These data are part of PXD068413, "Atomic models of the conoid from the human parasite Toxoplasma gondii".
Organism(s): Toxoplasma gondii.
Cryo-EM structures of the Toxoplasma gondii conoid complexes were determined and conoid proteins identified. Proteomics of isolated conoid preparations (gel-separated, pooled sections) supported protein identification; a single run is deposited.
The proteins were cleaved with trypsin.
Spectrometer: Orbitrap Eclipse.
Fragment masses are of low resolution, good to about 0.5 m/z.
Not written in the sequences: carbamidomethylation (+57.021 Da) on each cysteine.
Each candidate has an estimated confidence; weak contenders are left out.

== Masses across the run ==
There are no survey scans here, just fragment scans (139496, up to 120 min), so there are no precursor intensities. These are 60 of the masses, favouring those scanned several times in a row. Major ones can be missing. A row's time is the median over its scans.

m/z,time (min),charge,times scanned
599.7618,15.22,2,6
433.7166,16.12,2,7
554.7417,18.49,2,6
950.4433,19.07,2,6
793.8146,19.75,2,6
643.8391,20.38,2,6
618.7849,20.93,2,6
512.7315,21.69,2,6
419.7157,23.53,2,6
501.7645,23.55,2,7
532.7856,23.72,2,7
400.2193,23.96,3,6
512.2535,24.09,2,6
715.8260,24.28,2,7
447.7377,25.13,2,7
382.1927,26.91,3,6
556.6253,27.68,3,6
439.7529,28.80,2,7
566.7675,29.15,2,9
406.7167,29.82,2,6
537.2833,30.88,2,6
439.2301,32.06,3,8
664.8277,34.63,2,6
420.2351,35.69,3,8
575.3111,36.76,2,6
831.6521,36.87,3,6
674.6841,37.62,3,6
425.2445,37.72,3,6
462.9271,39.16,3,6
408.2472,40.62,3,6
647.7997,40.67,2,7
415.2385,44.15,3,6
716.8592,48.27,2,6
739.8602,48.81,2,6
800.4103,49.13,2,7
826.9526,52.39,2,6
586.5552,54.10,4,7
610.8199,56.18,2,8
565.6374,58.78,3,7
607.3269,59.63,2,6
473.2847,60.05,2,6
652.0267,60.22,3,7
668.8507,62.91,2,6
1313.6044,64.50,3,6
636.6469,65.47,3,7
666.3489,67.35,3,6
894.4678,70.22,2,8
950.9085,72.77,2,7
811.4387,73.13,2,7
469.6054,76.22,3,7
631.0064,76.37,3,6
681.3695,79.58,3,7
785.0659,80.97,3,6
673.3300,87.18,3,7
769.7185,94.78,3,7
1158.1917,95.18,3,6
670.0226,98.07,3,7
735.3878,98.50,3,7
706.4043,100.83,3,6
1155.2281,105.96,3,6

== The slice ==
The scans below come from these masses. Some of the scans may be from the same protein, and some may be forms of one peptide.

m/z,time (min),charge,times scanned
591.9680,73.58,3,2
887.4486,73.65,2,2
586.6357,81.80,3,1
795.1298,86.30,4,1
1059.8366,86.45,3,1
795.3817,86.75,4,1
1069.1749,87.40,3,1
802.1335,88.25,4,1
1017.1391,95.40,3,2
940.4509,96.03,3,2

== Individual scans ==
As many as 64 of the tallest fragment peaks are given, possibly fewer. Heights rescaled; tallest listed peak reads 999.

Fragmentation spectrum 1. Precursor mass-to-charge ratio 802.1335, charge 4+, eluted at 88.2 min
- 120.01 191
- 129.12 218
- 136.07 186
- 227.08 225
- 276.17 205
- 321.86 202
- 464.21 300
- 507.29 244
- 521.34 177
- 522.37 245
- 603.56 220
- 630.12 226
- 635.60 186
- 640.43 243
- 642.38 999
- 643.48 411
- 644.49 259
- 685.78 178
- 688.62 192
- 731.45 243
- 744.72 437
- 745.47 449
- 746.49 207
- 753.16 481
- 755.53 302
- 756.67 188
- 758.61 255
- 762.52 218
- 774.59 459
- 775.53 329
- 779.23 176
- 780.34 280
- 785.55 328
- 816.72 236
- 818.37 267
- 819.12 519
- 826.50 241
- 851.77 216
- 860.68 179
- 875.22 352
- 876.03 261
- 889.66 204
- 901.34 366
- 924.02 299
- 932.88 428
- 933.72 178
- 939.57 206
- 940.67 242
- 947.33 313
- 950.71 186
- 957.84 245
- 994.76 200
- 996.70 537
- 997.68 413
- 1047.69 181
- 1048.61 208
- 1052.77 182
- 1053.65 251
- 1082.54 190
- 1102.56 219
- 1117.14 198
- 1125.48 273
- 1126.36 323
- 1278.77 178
Peaks accounted for: 642.38 is y6+, 321.86 is y6++, 630.12 is b5+, 818.37 is b14++, 875.22 is b15++ +L, 932.88 is b16++ +D, 996.70 is b17++ +Q, 1125.48 is b20++ +LGS, 227.08 is b2-NH3+, 129.12 is a1+, 120.01 is F immonium, 136.07 is Y immonium, 643.48 is y6+ iso1
Best candidate: RSDRDGPPYTEVDFLDQLGSLSDPPEGSR
Reliability: highly likely, 90%
Source protein: Uncharacterized protein (TGRH88_077910, A0A7J6K5A7)

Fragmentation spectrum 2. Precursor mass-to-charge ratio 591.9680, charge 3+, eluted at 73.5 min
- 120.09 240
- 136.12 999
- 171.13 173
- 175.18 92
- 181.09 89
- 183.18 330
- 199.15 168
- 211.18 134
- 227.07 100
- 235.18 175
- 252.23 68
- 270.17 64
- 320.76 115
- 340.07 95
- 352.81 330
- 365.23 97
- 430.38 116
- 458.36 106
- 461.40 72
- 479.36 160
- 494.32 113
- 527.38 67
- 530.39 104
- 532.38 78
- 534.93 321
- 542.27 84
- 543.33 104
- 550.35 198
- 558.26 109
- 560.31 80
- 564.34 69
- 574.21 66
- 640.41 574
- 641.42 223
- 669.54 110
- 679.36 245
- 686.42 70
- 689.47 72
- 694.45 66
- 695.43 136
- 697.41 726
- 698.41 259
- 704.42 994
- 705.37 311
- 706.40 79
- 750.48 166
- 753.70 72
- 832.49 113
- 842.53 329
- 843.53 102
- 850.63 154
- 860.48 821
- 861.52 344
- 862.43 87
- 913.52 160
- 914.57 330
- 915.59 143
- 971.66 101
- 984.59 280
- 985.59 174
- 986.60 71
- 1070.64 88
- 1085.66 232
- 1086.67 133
Peaks accounted for: 365.23 is y3+ +AM[+15.9949]K, 183.18 is y3++, 494.32 is y4+ +E, 704.42 is y6+ +PL, 352.81 is y6++, 914.57 is y8+ +PL, 235.18 is b2+ +HP, 550.35 is b5+ +LSD, 697.41 is b6+ +F, 860.48 is b7+ +Y, 479.36 is b8++ +P, 1070.64 is b9+ +L, 686.42 is y6-H2O+, 530.39 is y9-H2O++, 532.38 is b5-H2O+, 679.36 is b6-H2O+, 120.09 is F immonium, 136.12 is Y immonium, 698.41 is b6+ iso1, 705.37 is y6+ iso1, 861.52 is b7+ iso1, 915.59 is y8+ iso1
Best candidate: HPLSDFYPLPLEAM[+15.9949]K
Reliability: almost certain, 99%
Source protein: Uncharacterized protein (TGRH88_077910, A0A7J6K5A7)

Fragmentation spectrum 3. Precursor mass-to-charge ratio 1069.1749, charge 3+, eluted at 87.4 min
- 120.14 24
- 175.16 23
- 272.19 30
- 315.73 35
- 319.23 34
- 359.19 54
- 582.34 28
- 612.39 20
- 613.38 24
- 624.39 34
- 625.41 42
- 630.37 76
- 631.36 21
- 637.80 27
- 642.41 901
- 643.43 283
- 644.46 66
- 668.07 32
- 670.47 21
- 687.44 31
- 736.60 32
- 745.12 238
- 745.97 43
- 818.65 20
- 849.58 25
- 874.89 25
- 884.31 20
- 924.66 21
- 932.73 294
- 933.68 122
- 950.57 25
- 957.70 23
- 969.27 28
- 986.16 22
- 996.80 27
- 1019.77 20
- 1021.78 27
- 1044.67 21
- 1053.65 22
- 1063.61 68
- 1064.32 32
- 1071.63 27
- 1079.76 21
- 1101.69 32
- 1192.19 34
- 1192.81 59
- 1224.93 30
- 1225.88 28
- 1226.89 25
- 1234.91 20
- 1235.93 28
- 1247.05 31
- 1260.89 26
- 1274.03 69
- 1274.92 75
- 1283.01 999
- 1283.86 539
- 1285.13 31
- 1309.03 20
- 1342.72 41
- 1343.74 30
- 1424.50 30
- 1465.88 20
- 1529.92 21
The same neutral mass as scan 1, in a different charge state. Shared peaks include scan 1's b5+, b14++, b15++, b16++ and y6+.
Peaks accounted for: 175.16 is y1+ +R, 319.23 is y3+ +GS, 642.41 is y6+ +PPE, 1101.69 is y11+, 1342.72 is y13+ +QL, 359.19 is b3+ +RSD, 630.37 is b5+ +RD, 315.73 is b5++, 745.12 is b13++, 818.65 is b14++ +F, 874.89 is b15++ +L, 932.73 is b16++ +D, 1283.01 is b23++, 624.39 is y6-H2O+, 625.41 is y6-NH3+, 612.39 is b5-H2O+, 613.38 is b5-NH3+, 120.14 is F immonium, 631.36 is b5+ iso1, 643.43 is y6+ iso1, 1343.74 is y13+ iso1
Best candidate: RSDRDGPPYTEVDFLDQLGSLSDPPEGSR
Reliability: almost certain, 99%
Source protein: Uncharacterized protein (TGRH88_077910, A0A7J6K5A7)

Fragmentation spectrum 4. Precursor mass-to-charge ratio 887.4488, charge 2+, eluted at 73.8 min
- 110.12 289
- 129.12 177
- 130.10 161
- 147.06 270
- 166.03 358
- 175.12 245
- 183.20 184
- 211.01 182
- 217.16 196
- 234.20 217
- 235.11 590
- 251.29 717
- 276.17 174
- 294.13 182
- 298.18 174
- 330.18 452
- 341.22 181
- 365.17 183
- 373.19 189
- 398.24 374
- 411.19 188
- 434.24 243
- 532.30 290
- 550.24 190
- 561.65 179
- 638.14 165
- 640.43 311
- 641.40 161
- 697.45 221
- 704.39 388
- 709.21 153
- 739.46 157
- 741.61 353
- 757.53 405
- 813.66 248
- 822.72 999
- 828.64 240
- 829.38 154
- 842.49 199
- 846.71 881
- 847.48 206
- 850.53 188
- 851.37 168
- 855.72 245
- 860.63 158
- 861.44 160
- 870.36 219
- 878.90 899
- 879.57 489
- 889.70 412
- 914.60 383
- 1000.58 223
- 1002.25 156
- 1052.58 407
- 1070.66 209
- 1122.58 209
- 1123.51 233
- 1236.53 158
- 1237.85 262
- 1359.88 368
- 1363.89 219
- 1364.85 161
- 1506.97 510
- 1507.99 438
The same neutral mass as scan 2, in a different charge state and at about the same time. The peaks in common include scan 2's b2+, b5+, b6+, b7+, b9+, y3+, y6+ and y8+.
Peaks accounted for: 147.06 is y1+ +K, 294.13 is y2+ +M[+15.9949], 365.17 is y3+ +A, 704.39 is y6+ +PLE, 914.60 is y8+ +PL, 235.11 is b2+ +HP, 550.24 is b5+ +LSD, 697.45 is b6+ +F, 860.63 is b7+ +Y, 1070.66 is b9+ +PL, 129.12 is y1-H2O+, 276.17 is y2-H2O+, 217.16 is b2-H2O+, 330.18 is b3-H2O+, 532.30 is b5-H2O+, 842.49 is b7-H2O+, 1052.58 is b9-H2O+, 878.90 is prec-H2O++
Best candidate: HPLSDFYPLPLEAM[+15.9949]K
Reliability: almost certain, 99%
Source protein: Uncharacterized protein (TGRH88_077910, A0A7J6K5A7)

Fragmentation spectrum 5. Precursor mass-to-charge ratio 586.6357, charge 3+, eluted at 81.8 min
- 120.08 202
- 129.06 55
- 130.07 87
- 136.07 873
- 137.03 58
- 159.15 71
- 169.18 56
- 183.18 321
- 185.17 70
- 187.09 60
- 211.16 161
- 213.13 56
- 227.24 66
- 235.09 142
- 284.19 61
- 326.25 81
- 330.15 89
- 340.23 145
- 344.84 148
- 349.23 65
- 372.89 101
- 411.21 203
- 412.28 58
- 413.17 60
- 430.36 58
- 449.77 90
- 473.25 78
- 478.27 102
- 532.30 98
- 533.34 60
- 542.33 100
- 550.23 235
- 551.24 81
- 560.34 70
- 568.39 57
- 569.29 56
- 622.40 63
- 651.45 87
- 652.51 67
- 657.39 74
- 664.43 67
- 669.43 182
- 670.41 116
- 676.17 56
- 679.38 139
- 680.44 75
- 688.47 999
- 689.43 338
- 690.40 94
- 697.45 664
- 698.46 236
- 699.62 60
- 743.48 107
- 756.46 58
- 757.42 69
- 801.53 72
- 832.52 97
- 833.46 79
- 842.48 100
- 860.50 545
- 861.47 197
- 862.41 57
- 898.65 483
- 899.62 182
Compared with scan 2, the neutral mass is about 16.00 Da lighter. The peaks in common include that scan's b2+, b5+, b6+ and b7+. Moved by the same mass, divided by the ion's charge: that scan's y3+ to 349.23, y4+ to 478.27, y6+ to 688.47, y6++ to 344.84, y8+ to 898.65.
Peaks accounted for: 349.23 is y3+ +AMK, 478.27 is y4+ +E, 688.47 is y6+ +PL, 344.84 is y6++, 801.53 is y7+ +L, 898.65 is y8+ +P, 449.77 is y8++, 235.09 is b2+ +HP, 550.23 is b5+ +LSD, 697.45 is b6+ +F, 860.50 is b7+ +Y, 130.07 is y1-NH3+, 532.30 is b5-H2O+, 679.38 is b6-H2O+, 842.48 is b7-H2O+, 669.43 is a6+, 120.08 is F immonium, 136.07 is Y immonium, 551.24 is b5+ iso1, 680.44 is b6-H2O+ iso1, 689.43 is y6+ iso1, 698.46 is b6+ iso1, 861.47 is b7+ iso1, 899.62 is y8+ iso1
Best candidate: HPLSDFYPLPLEAMK
Reliability: almost certain, 99%
Source protein: Uncharacterized protein (TGRH88_077910, A0A7J6K5A7)

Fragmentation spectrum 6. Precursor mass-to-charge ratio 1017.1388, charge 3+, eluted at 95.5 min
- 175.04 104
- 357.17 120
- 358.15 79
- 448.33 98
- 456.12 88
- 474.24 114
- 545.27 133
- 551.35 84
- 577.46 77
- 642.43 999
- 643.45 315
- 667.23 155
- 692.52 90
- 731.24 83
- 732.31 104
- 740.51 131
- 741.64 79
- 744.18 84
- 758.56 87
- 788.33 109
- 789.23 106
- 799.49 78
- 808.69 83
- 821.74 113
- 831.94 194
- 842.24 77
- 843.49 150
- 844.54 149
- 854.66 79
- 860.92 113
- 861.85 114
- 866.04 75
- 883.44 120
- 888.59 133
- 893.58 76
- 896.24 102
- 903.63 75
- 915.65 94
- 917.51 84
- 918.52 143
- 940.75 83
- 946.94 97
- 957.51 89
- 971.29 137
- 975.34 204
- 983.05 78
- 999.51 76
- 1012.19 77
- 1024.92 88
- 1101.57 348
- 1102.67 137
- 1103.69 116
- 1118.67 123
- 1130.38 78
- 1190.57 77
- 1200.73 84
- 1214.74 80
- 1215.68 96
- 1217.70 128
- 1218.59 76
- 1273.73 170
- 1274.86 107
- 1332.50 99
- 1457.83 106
Compared with scan 3, this peptide measures about 156.11 Da lighter. The peaks in common include that scan's y6+ and y11+. Shifted by that mass, divided by the ion's charge: scan 3's b5+ to 474.24 (b4+ here), b13++ to 667.23 (b12++ here), b16++ to 854.66 (b15++ here).
Peaks accounted for: 448.33 is y4+, 545.27 is y5+ +P, 642.43 is y6+ +P, 957.51 is y9+ +LSD, 1101.57 is y11+ +GS, 1214.74 is y12+ +L, 1457.83 is y14+ +DQ, 474.24 is b4+, 888.59 is b8+, 1118.67 is b10+ +TE, 1217.70 is b11+ +V, 1332.50 is b12+ +D, 667.23 is b12++, 854.66 is b15++ +FLD, 918.52 is b16++ +Q, 975.34 is b17++ +L, 1200.73 is b11-NH3+, 175.04 is y1+ or a2+, 740.51 is b13++ or y7-NH3+, 643.45 is y6+ iso1, 1102.67 is y11+ iso1, 1218.59 is b11+ iso1
Best candidate: SDRDGPPYTEVDFLDQLGSLSDPPEGSR
Reliability: almost certain, 99%
Source protein: Uncharacterized protein (TGRH88_077910, A0A7J6K5A7)

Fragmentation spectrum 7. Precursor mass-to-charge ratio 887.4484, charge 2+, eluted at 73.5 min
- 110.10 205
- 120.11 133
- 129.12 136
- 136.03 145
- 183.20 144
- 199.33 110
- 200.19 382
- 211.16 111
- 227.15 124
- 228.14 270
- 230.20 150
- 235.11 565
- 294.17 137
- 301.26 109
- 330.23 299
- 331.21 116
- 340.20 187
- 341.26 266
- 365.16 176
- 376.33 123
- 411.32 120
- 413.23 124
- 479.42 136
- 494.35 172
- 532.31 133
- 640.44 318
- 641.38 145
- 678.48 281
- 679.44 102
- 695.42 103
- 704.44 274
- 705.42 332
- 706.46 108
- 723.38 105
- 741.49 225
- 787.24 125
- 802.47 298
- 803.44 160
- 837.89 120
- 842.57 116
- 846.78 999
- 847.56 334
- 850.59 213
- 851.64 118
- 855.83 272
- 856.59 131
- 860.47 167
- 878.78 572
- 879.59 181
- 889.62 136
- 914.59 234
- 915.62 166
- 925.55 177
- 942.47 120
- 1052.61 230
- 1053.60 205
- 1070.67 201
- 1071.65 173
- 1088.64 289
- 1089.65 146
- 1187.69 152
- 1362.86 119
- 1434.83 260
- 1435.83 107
The same neutral mass as scan 2, in a different charge state and at about the same time. The peaks in common include that scan's b2+, b7+, b8++, b9+, y3+, y4+, y6+ and y8+.
Peaks accounted for: 294.17 is y2+ +M[+15.9949]K, 365.16 is y3+ +A, 494.35 is y4+ +E, 704.44 is y6+ +PL, 914.59 is y8+ +PL, 235.11 is b2+ +HP, 860.47 is b7+, 479.42 is b8++ +P, 1070.67 is b9+ +L, 705.42 is b12++ +PLE, 129.12 is y1-H2O+, 330.23 is b3-H2O+, 532.31 is b5-H2O+, 842.57 is b7-H2O+, 1052.61 is b9-H2O+, 878.78 is prec-H2O++, 120.11 is F immonium, 136.03 is Y immonium, 915.62 is y8+ iso1, 1071.65 is b9+ iso1
Best candidate: HPLSDFYPLPLEAM[+15.9949]K
Reliability: almost certain, 99%
Source protein: Uncharacterized protein (TGRH88_077910, A0A7J6K5A7)

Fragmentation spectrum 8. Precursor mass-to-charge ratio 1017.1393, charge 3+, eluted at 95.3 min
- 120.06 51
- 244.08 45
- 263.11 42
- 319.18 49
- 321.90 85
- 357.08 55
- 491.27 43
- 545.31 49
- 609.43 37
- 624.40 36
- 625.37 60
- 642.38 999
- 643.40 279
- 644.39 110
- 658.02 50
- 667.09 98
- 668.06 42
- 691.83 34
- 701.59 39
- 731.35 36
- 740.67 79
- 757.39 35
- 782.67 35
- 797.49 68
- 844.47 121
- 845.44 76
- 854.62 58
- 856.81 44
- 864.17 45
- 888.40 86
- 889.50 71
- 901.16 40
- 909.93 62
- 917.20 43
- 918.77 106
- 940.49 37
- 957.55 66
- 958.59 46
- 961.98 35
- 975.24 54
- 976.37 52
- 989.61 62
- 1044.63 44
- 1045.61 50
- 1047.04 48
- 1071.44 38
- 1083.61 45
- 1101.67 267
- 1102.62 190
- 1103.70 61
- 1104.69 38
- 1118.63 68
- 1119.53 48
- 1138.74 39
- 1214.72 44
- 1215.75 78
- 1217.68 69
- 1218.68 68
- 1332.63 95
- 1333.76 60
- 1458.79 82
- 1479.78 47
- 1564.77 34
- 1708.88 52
The same precursor as scan 6 and at about the same time. Shared peaks include that scan's b15++, b16++, b17++, y5+, y6+, y9+, y11+ and y12+.
Peaks accounted for: 319.18 is y3+ +GSR, 545.31 is y5+ +PE, 642.38 is y6+ +P, 321.90 is y6++, 757.39 is y7+ +D, 844.47 is y8+ +S, 957.55 is y9+ +L, 1044.63 is y10+ +S, 1101.67 is y11+ +G, 1214.72 is y12+ +L, 917.20 is y17++, 888.40 is b8+, 989.61 is b9+ +T, 1118.63 is b10+ +E, 1217.68 is b11+ +V, 609.43 is b11++, 1332.63 is b12+ +D, 667.09 is b12++, 1479.78 is b13+ +F, 854.62 is b15++ +LD, 918.77 is b16++ +Q, 975.24 is b17++ +L, 1047.04 is b19++ +GS, 624.40 is y6-H2O+, 625.37 is y6-NH3+, 940.49 is y9-NH3+, 1083.61 is y11-H2O+, 120.06 is F immonium, 643.40 is y6+ iso1, 845.44 is y8+ iso1, 958.59 is y9+ iso1, 1102.62 is y11+ iso1, 1119.53 is b10+ iso1, 1333.76 is b12+ iso1
Best candidate: SDRDGPPYTEVDFLDQLGSLSDPPEGSR
Reliability: almost certain, 99%
Source protein: Uncharacterized protein (TGRH88_077910, A0A7J6K5A7)

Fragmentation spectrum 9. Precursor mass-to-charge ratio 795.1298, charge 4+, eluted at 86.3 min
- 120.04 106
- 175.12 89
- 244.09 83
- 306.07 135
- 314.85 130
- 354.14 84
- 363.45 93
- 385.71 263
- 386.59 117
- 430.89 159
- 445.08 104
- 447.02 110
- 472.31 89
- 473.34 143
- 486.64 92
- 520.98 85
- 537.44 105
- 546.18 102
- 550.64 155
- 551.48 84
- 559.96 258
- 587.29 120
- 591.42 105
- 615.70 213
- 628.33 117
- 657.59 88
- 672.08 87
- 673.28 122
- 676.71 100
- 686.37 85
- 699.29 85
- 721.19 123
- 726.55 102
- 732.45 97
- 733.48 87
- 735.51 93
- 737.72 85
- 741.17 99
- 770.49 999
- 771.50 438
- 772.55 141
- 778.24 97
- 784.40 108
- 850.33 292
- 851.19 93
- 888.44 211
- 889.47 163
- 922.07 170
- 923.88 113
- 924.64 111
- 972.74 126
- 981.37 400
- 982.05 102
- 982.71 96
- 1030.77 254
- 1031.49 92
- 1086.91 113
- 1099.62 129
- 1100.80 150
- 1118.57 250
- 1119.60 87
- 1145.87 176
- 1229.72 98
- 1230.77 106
Relative to scan 8, the neutral mass is about 128.09 Da heavier. The peaks in common include that scan's b8+ and b10+. Moved by the same mass, divided by the ion's charge: scan 8's y5+ to 673.28 (y6+ here), y6+ to 770.49 (y7+ here), y11+ to 1229.72 (y12+ here), y17++ to 981.37 (y18++ here).
Peaks accounted for: 673.28 is y6+, 770.49 is y7+ +P, 1229.72 is y12+, 672.08 is y13++ +L, 850.33 is y16++ +LDQ, 923.88 is y17++ +F, 981.37 is y18++ +D, 1030.77 is y19++ +V, 1145.87 is y21++ +TE, 628.33 is b6+, 314.85 is b6++, 363.45 is b7++ +P, 888.44 is b8+ +Y, 1118.57 is b10+ +TE, 559.96 is b10++, 175.12 is a2+, 120.04 is F immonium, 771.50 is y7+ iso1, 1119.60 is b10+ iso1
Best candidate: SDRDGPPYTEVDFLDQLGSLSDPPEGSRK
Reliability: almost certain, 99%
Source protein: Uncharacterized protein (TGRH88_077910, A0A7J6K5A7)

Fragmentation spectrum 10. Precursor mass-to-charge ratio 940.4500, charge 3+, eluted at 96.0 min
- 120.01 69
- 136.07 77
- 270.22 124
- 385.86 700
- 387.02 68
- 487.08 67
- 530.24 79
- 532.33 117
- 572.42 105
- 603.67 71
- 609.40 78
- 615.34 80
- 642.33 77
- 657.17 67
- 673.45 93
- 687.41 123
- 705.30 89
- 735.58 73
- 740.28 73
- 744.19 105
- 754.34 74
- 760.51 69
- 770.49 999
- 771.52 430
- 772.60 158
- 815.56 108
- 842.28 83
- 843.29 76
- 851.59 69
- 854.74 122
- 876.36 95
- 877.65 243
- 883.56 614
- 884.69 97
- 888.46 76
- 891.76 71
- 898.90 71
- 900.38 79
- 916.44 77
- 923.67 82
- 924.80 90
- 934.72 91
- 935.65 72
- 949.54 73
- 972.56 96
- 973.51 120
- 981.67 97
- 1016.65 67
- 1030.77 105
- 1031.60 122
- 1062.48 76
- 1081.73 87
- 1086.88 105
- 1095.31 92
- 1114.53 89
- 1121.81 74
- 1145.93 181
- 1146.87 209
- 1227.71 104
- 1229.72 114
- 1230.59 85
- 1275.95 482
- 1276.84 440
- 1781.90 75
Compared with scan 9, the neutral mass is about 358.16 Da lighter. Recurring here: that scan's y6+, y7+, y12+, y17++, y19++ and y21++. Moved by the same mass: that scan's b6+ to 270.22 (b3+ here), b8+ to 530.24 (b5+ here), b10+ to 760.51 (b7+ here).
Peaks accounted for: 673.45 is y6+, 770.49 is y7+ +P, 385.86 is y7++, 972.56 is y9+ +SD, 487.08 is y9++, 1229.72 is y12+ +GSL, 615.34 is y12++, 923.67 is y17++, 1030.77 is y19++ +VD, 687.41 is y19+++, 1095.31 is y20++ +E, 1145.93 is y21++ +T, 1275.95 is y23++ +PY, 883.56 is y24+++ +P, 270.22 is b3+ +DGP, 530.24 is b5+ +PY, 760.51 is b7+ +TE, 1121.81 is b10+ +VDF, 924.80 is b17++, 815.56 is b15-H2O++, 1016.65 is b19-H2O++, 934.72 is prec-H2O+++, 120.01 is F immonium, 136.07 is Y immonium, 771.52 is y7+ iso1, 1230.59 is y12+ iso1
Best candidate: DGPPYTEVDFLDQLGSLSDPPEGSRK
Reliability: highly likely, 90%
Source protein: Uncharacterized protein (TGRH88_077910, A0A7J6K5A7)

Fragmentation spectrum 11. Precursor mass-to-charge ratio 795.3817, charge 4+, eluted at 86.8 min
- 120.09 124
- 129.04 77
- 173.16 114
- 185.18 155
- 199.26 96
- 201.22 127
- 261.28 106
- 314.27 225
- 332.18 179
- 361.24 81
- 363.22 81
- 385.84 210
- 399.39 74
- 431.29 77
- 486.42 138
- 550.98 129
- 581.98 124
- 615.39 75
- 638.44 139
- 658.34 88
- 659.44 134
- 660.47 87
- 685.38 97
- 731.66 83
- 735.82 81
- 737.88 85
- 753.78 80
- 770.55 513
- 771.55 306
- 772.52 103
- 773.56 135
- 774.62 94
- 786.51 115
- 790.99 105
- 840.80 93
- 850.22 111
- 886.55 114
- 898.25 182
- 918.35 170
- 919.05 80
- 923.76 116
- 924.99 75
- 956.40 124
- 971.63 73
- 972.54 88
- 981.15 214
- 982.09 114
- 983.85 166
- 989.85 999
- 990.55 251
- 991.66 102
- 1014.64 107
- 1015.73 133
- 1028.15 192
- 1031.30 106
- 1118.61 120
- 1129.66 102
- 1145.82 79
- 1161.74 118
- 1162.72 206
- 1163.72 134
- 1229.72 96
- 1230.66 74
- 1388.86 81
Peaks accounted for: 770.55 is y7+, 385.84 is y7++, 972.54 is y9+ +SD, 1229.72 is y12+ +GSL, 615.39 is y12++, 735.82 is y14++ +QL, 850.22 is y16++ +LD, 923.76 is y17++ +F, 981.15 is y18++ +D, 1145.82 is y21++ +TEV, 363.22 is b7++, 1118.61 is b10+ +YTE, 918.35 is b16++, 129.04 is y1-H2O+, 790.99 is prec-H2O++++, 120.09 is F immonium, 771.55 is y7+ iso1, 1230.66 is y12+ iso1
Best candidate: SDRDGPPYTEVDFLDQLGSLSDPPEGSRK isolated at M+1
Reliability: almost certain, 99%
Source protein: Uncharacterized protein (TGRH88_077910, A0A7J6K5A7)

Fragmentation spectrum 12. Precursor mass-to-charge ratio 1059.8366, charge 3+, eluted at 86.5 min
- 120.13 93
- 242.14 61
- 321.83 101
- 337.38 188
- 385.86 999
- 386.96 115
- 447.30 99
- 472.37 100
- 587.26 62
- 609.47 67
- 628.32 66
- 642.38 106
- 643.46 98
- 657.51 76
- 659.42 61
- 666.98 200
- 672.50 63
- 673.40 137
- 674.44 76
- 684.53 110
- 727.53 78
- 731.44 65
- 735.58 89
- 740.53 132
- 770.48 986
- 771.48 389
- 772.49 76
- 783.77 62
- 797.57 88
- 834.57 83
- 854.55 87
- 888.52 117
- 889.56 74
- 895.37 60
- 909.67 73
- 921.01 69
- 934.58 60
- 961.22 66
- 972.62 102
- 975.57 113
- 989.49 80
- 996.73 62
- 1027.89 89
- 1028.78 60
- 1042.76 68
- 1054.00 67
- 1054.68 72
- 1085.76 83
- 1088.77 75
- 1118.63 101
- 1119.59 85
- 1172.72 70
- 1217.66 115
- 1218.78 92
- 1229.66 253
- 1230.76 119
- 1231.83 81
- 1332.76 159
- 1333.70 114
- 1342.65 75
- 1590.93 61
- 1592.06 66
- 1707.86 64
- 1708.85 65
Same neutral mass as scan 9, in a different charge state and at about the same time. Recurring here: that scan's b6+, b8+, b10+, y6+, y7+ and y12+.
Peaks accounted for: 447.30 is y4+, 673.40 is y6+ +PE, 337.38 is y6++, 770.48 is y7+ +P, 385.86 is y7++, 972.62 is y9+ +SD, 1085.76 is y10+ +L, 1172.72 is y11+ +S, 1229.66 is y12+ +G, 1342.65 is y13+ +L, 628.32 is b6+, 888.52 is b8+ +PY, 989.49 is b9+ +T, 1118.63 is b10+ +E, 1217.66 is b11+ +V, 609.47 is b11++, 1332.76 is b12+ +D, 666.98 is b12++, 740.53 is b13++ +F, 1707.86 is b15+ +LD, 854.55 is b15++, 909.67 is b16-H2O++, 1054.00 is prec-H2O+++, 120.13 is F immonium, 674.44 is y6+ iso1, 771.48 is y7+ iso1, 889.56 is b8+ iso1, 1119.59 is b10+ iso1, 1218.78 is b11+ iso1, 1230.76 is y12+ iso1, 1333.70 is b12+ iso1, 1708.85 is b15+ iso1
Best candidate: SDRDGPPYTEVDFLDQLGSLSDPPEGSRK
Reliability: almost certain, 99%
Source protein: Uncharacterized protein (TGRH88_077910, A0A7J6K5A7)

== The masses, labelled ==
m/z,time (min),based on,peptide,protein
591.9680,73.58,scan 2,HPLSDFYPLPLEAM[+15.9949]K,Uncharacterized protein (A0A7J6K5A7)
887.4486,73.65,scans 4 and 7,HPLSDFYPLPLEAM[+15.9949]K,Uncharacterized protein (A0A7J6K5A7)
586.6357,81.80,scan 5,HPLSDFYPLPLEAMK,Uncharacterized protein (A0A7J6K5A7)
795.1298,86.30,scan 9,SDRDGPPYTEVDFLDQLGSLSDPPEGSRK,Uncharacterized protein (A0A7J6K5A7)
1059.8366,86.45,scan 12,SDRDGPPYTEVDFLDQLGSLSDPPEGSRK,Uncharacterized protein (A0A7J6K5A7)
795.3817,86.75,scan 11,SDRDGPPYTEVDFLDQLGSLSDPPEGSRK isolated at M+1,Uncharacterized protein (A0A7J6K5A7)
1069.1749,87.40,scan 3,RSDRDGPPYTEVDFLDQLGSLSDPPEGSR,Uncharacterized protein (A0A7J6K5A7)
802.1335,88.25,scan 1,RSDRDGPPYTEVDFLDQLGSLSDPPEGSR,Uncharacterized protein (A0A7J6K5A7)
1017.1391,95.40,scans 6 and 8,SDRDGPPYTEVDFLDQLGSLSDPPEGSR,Uncharacterized protein (A0A7J6K5A7)
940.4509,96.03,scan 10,DGPPYTEVDFLDQLGSLSDPPEGSRK,Uncharacterized protein (A0A7J6K5A7)

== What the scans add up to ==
- Scans 1, 2, 3, 4, 5, 6, 7, 8, 9, 10, 11 and 12: 5 peptides of Uncharacterized protein (TGRH88_077910, A0A7J6K5A7). These scans cover residues 117-131 and 133-162 of its 674 residues.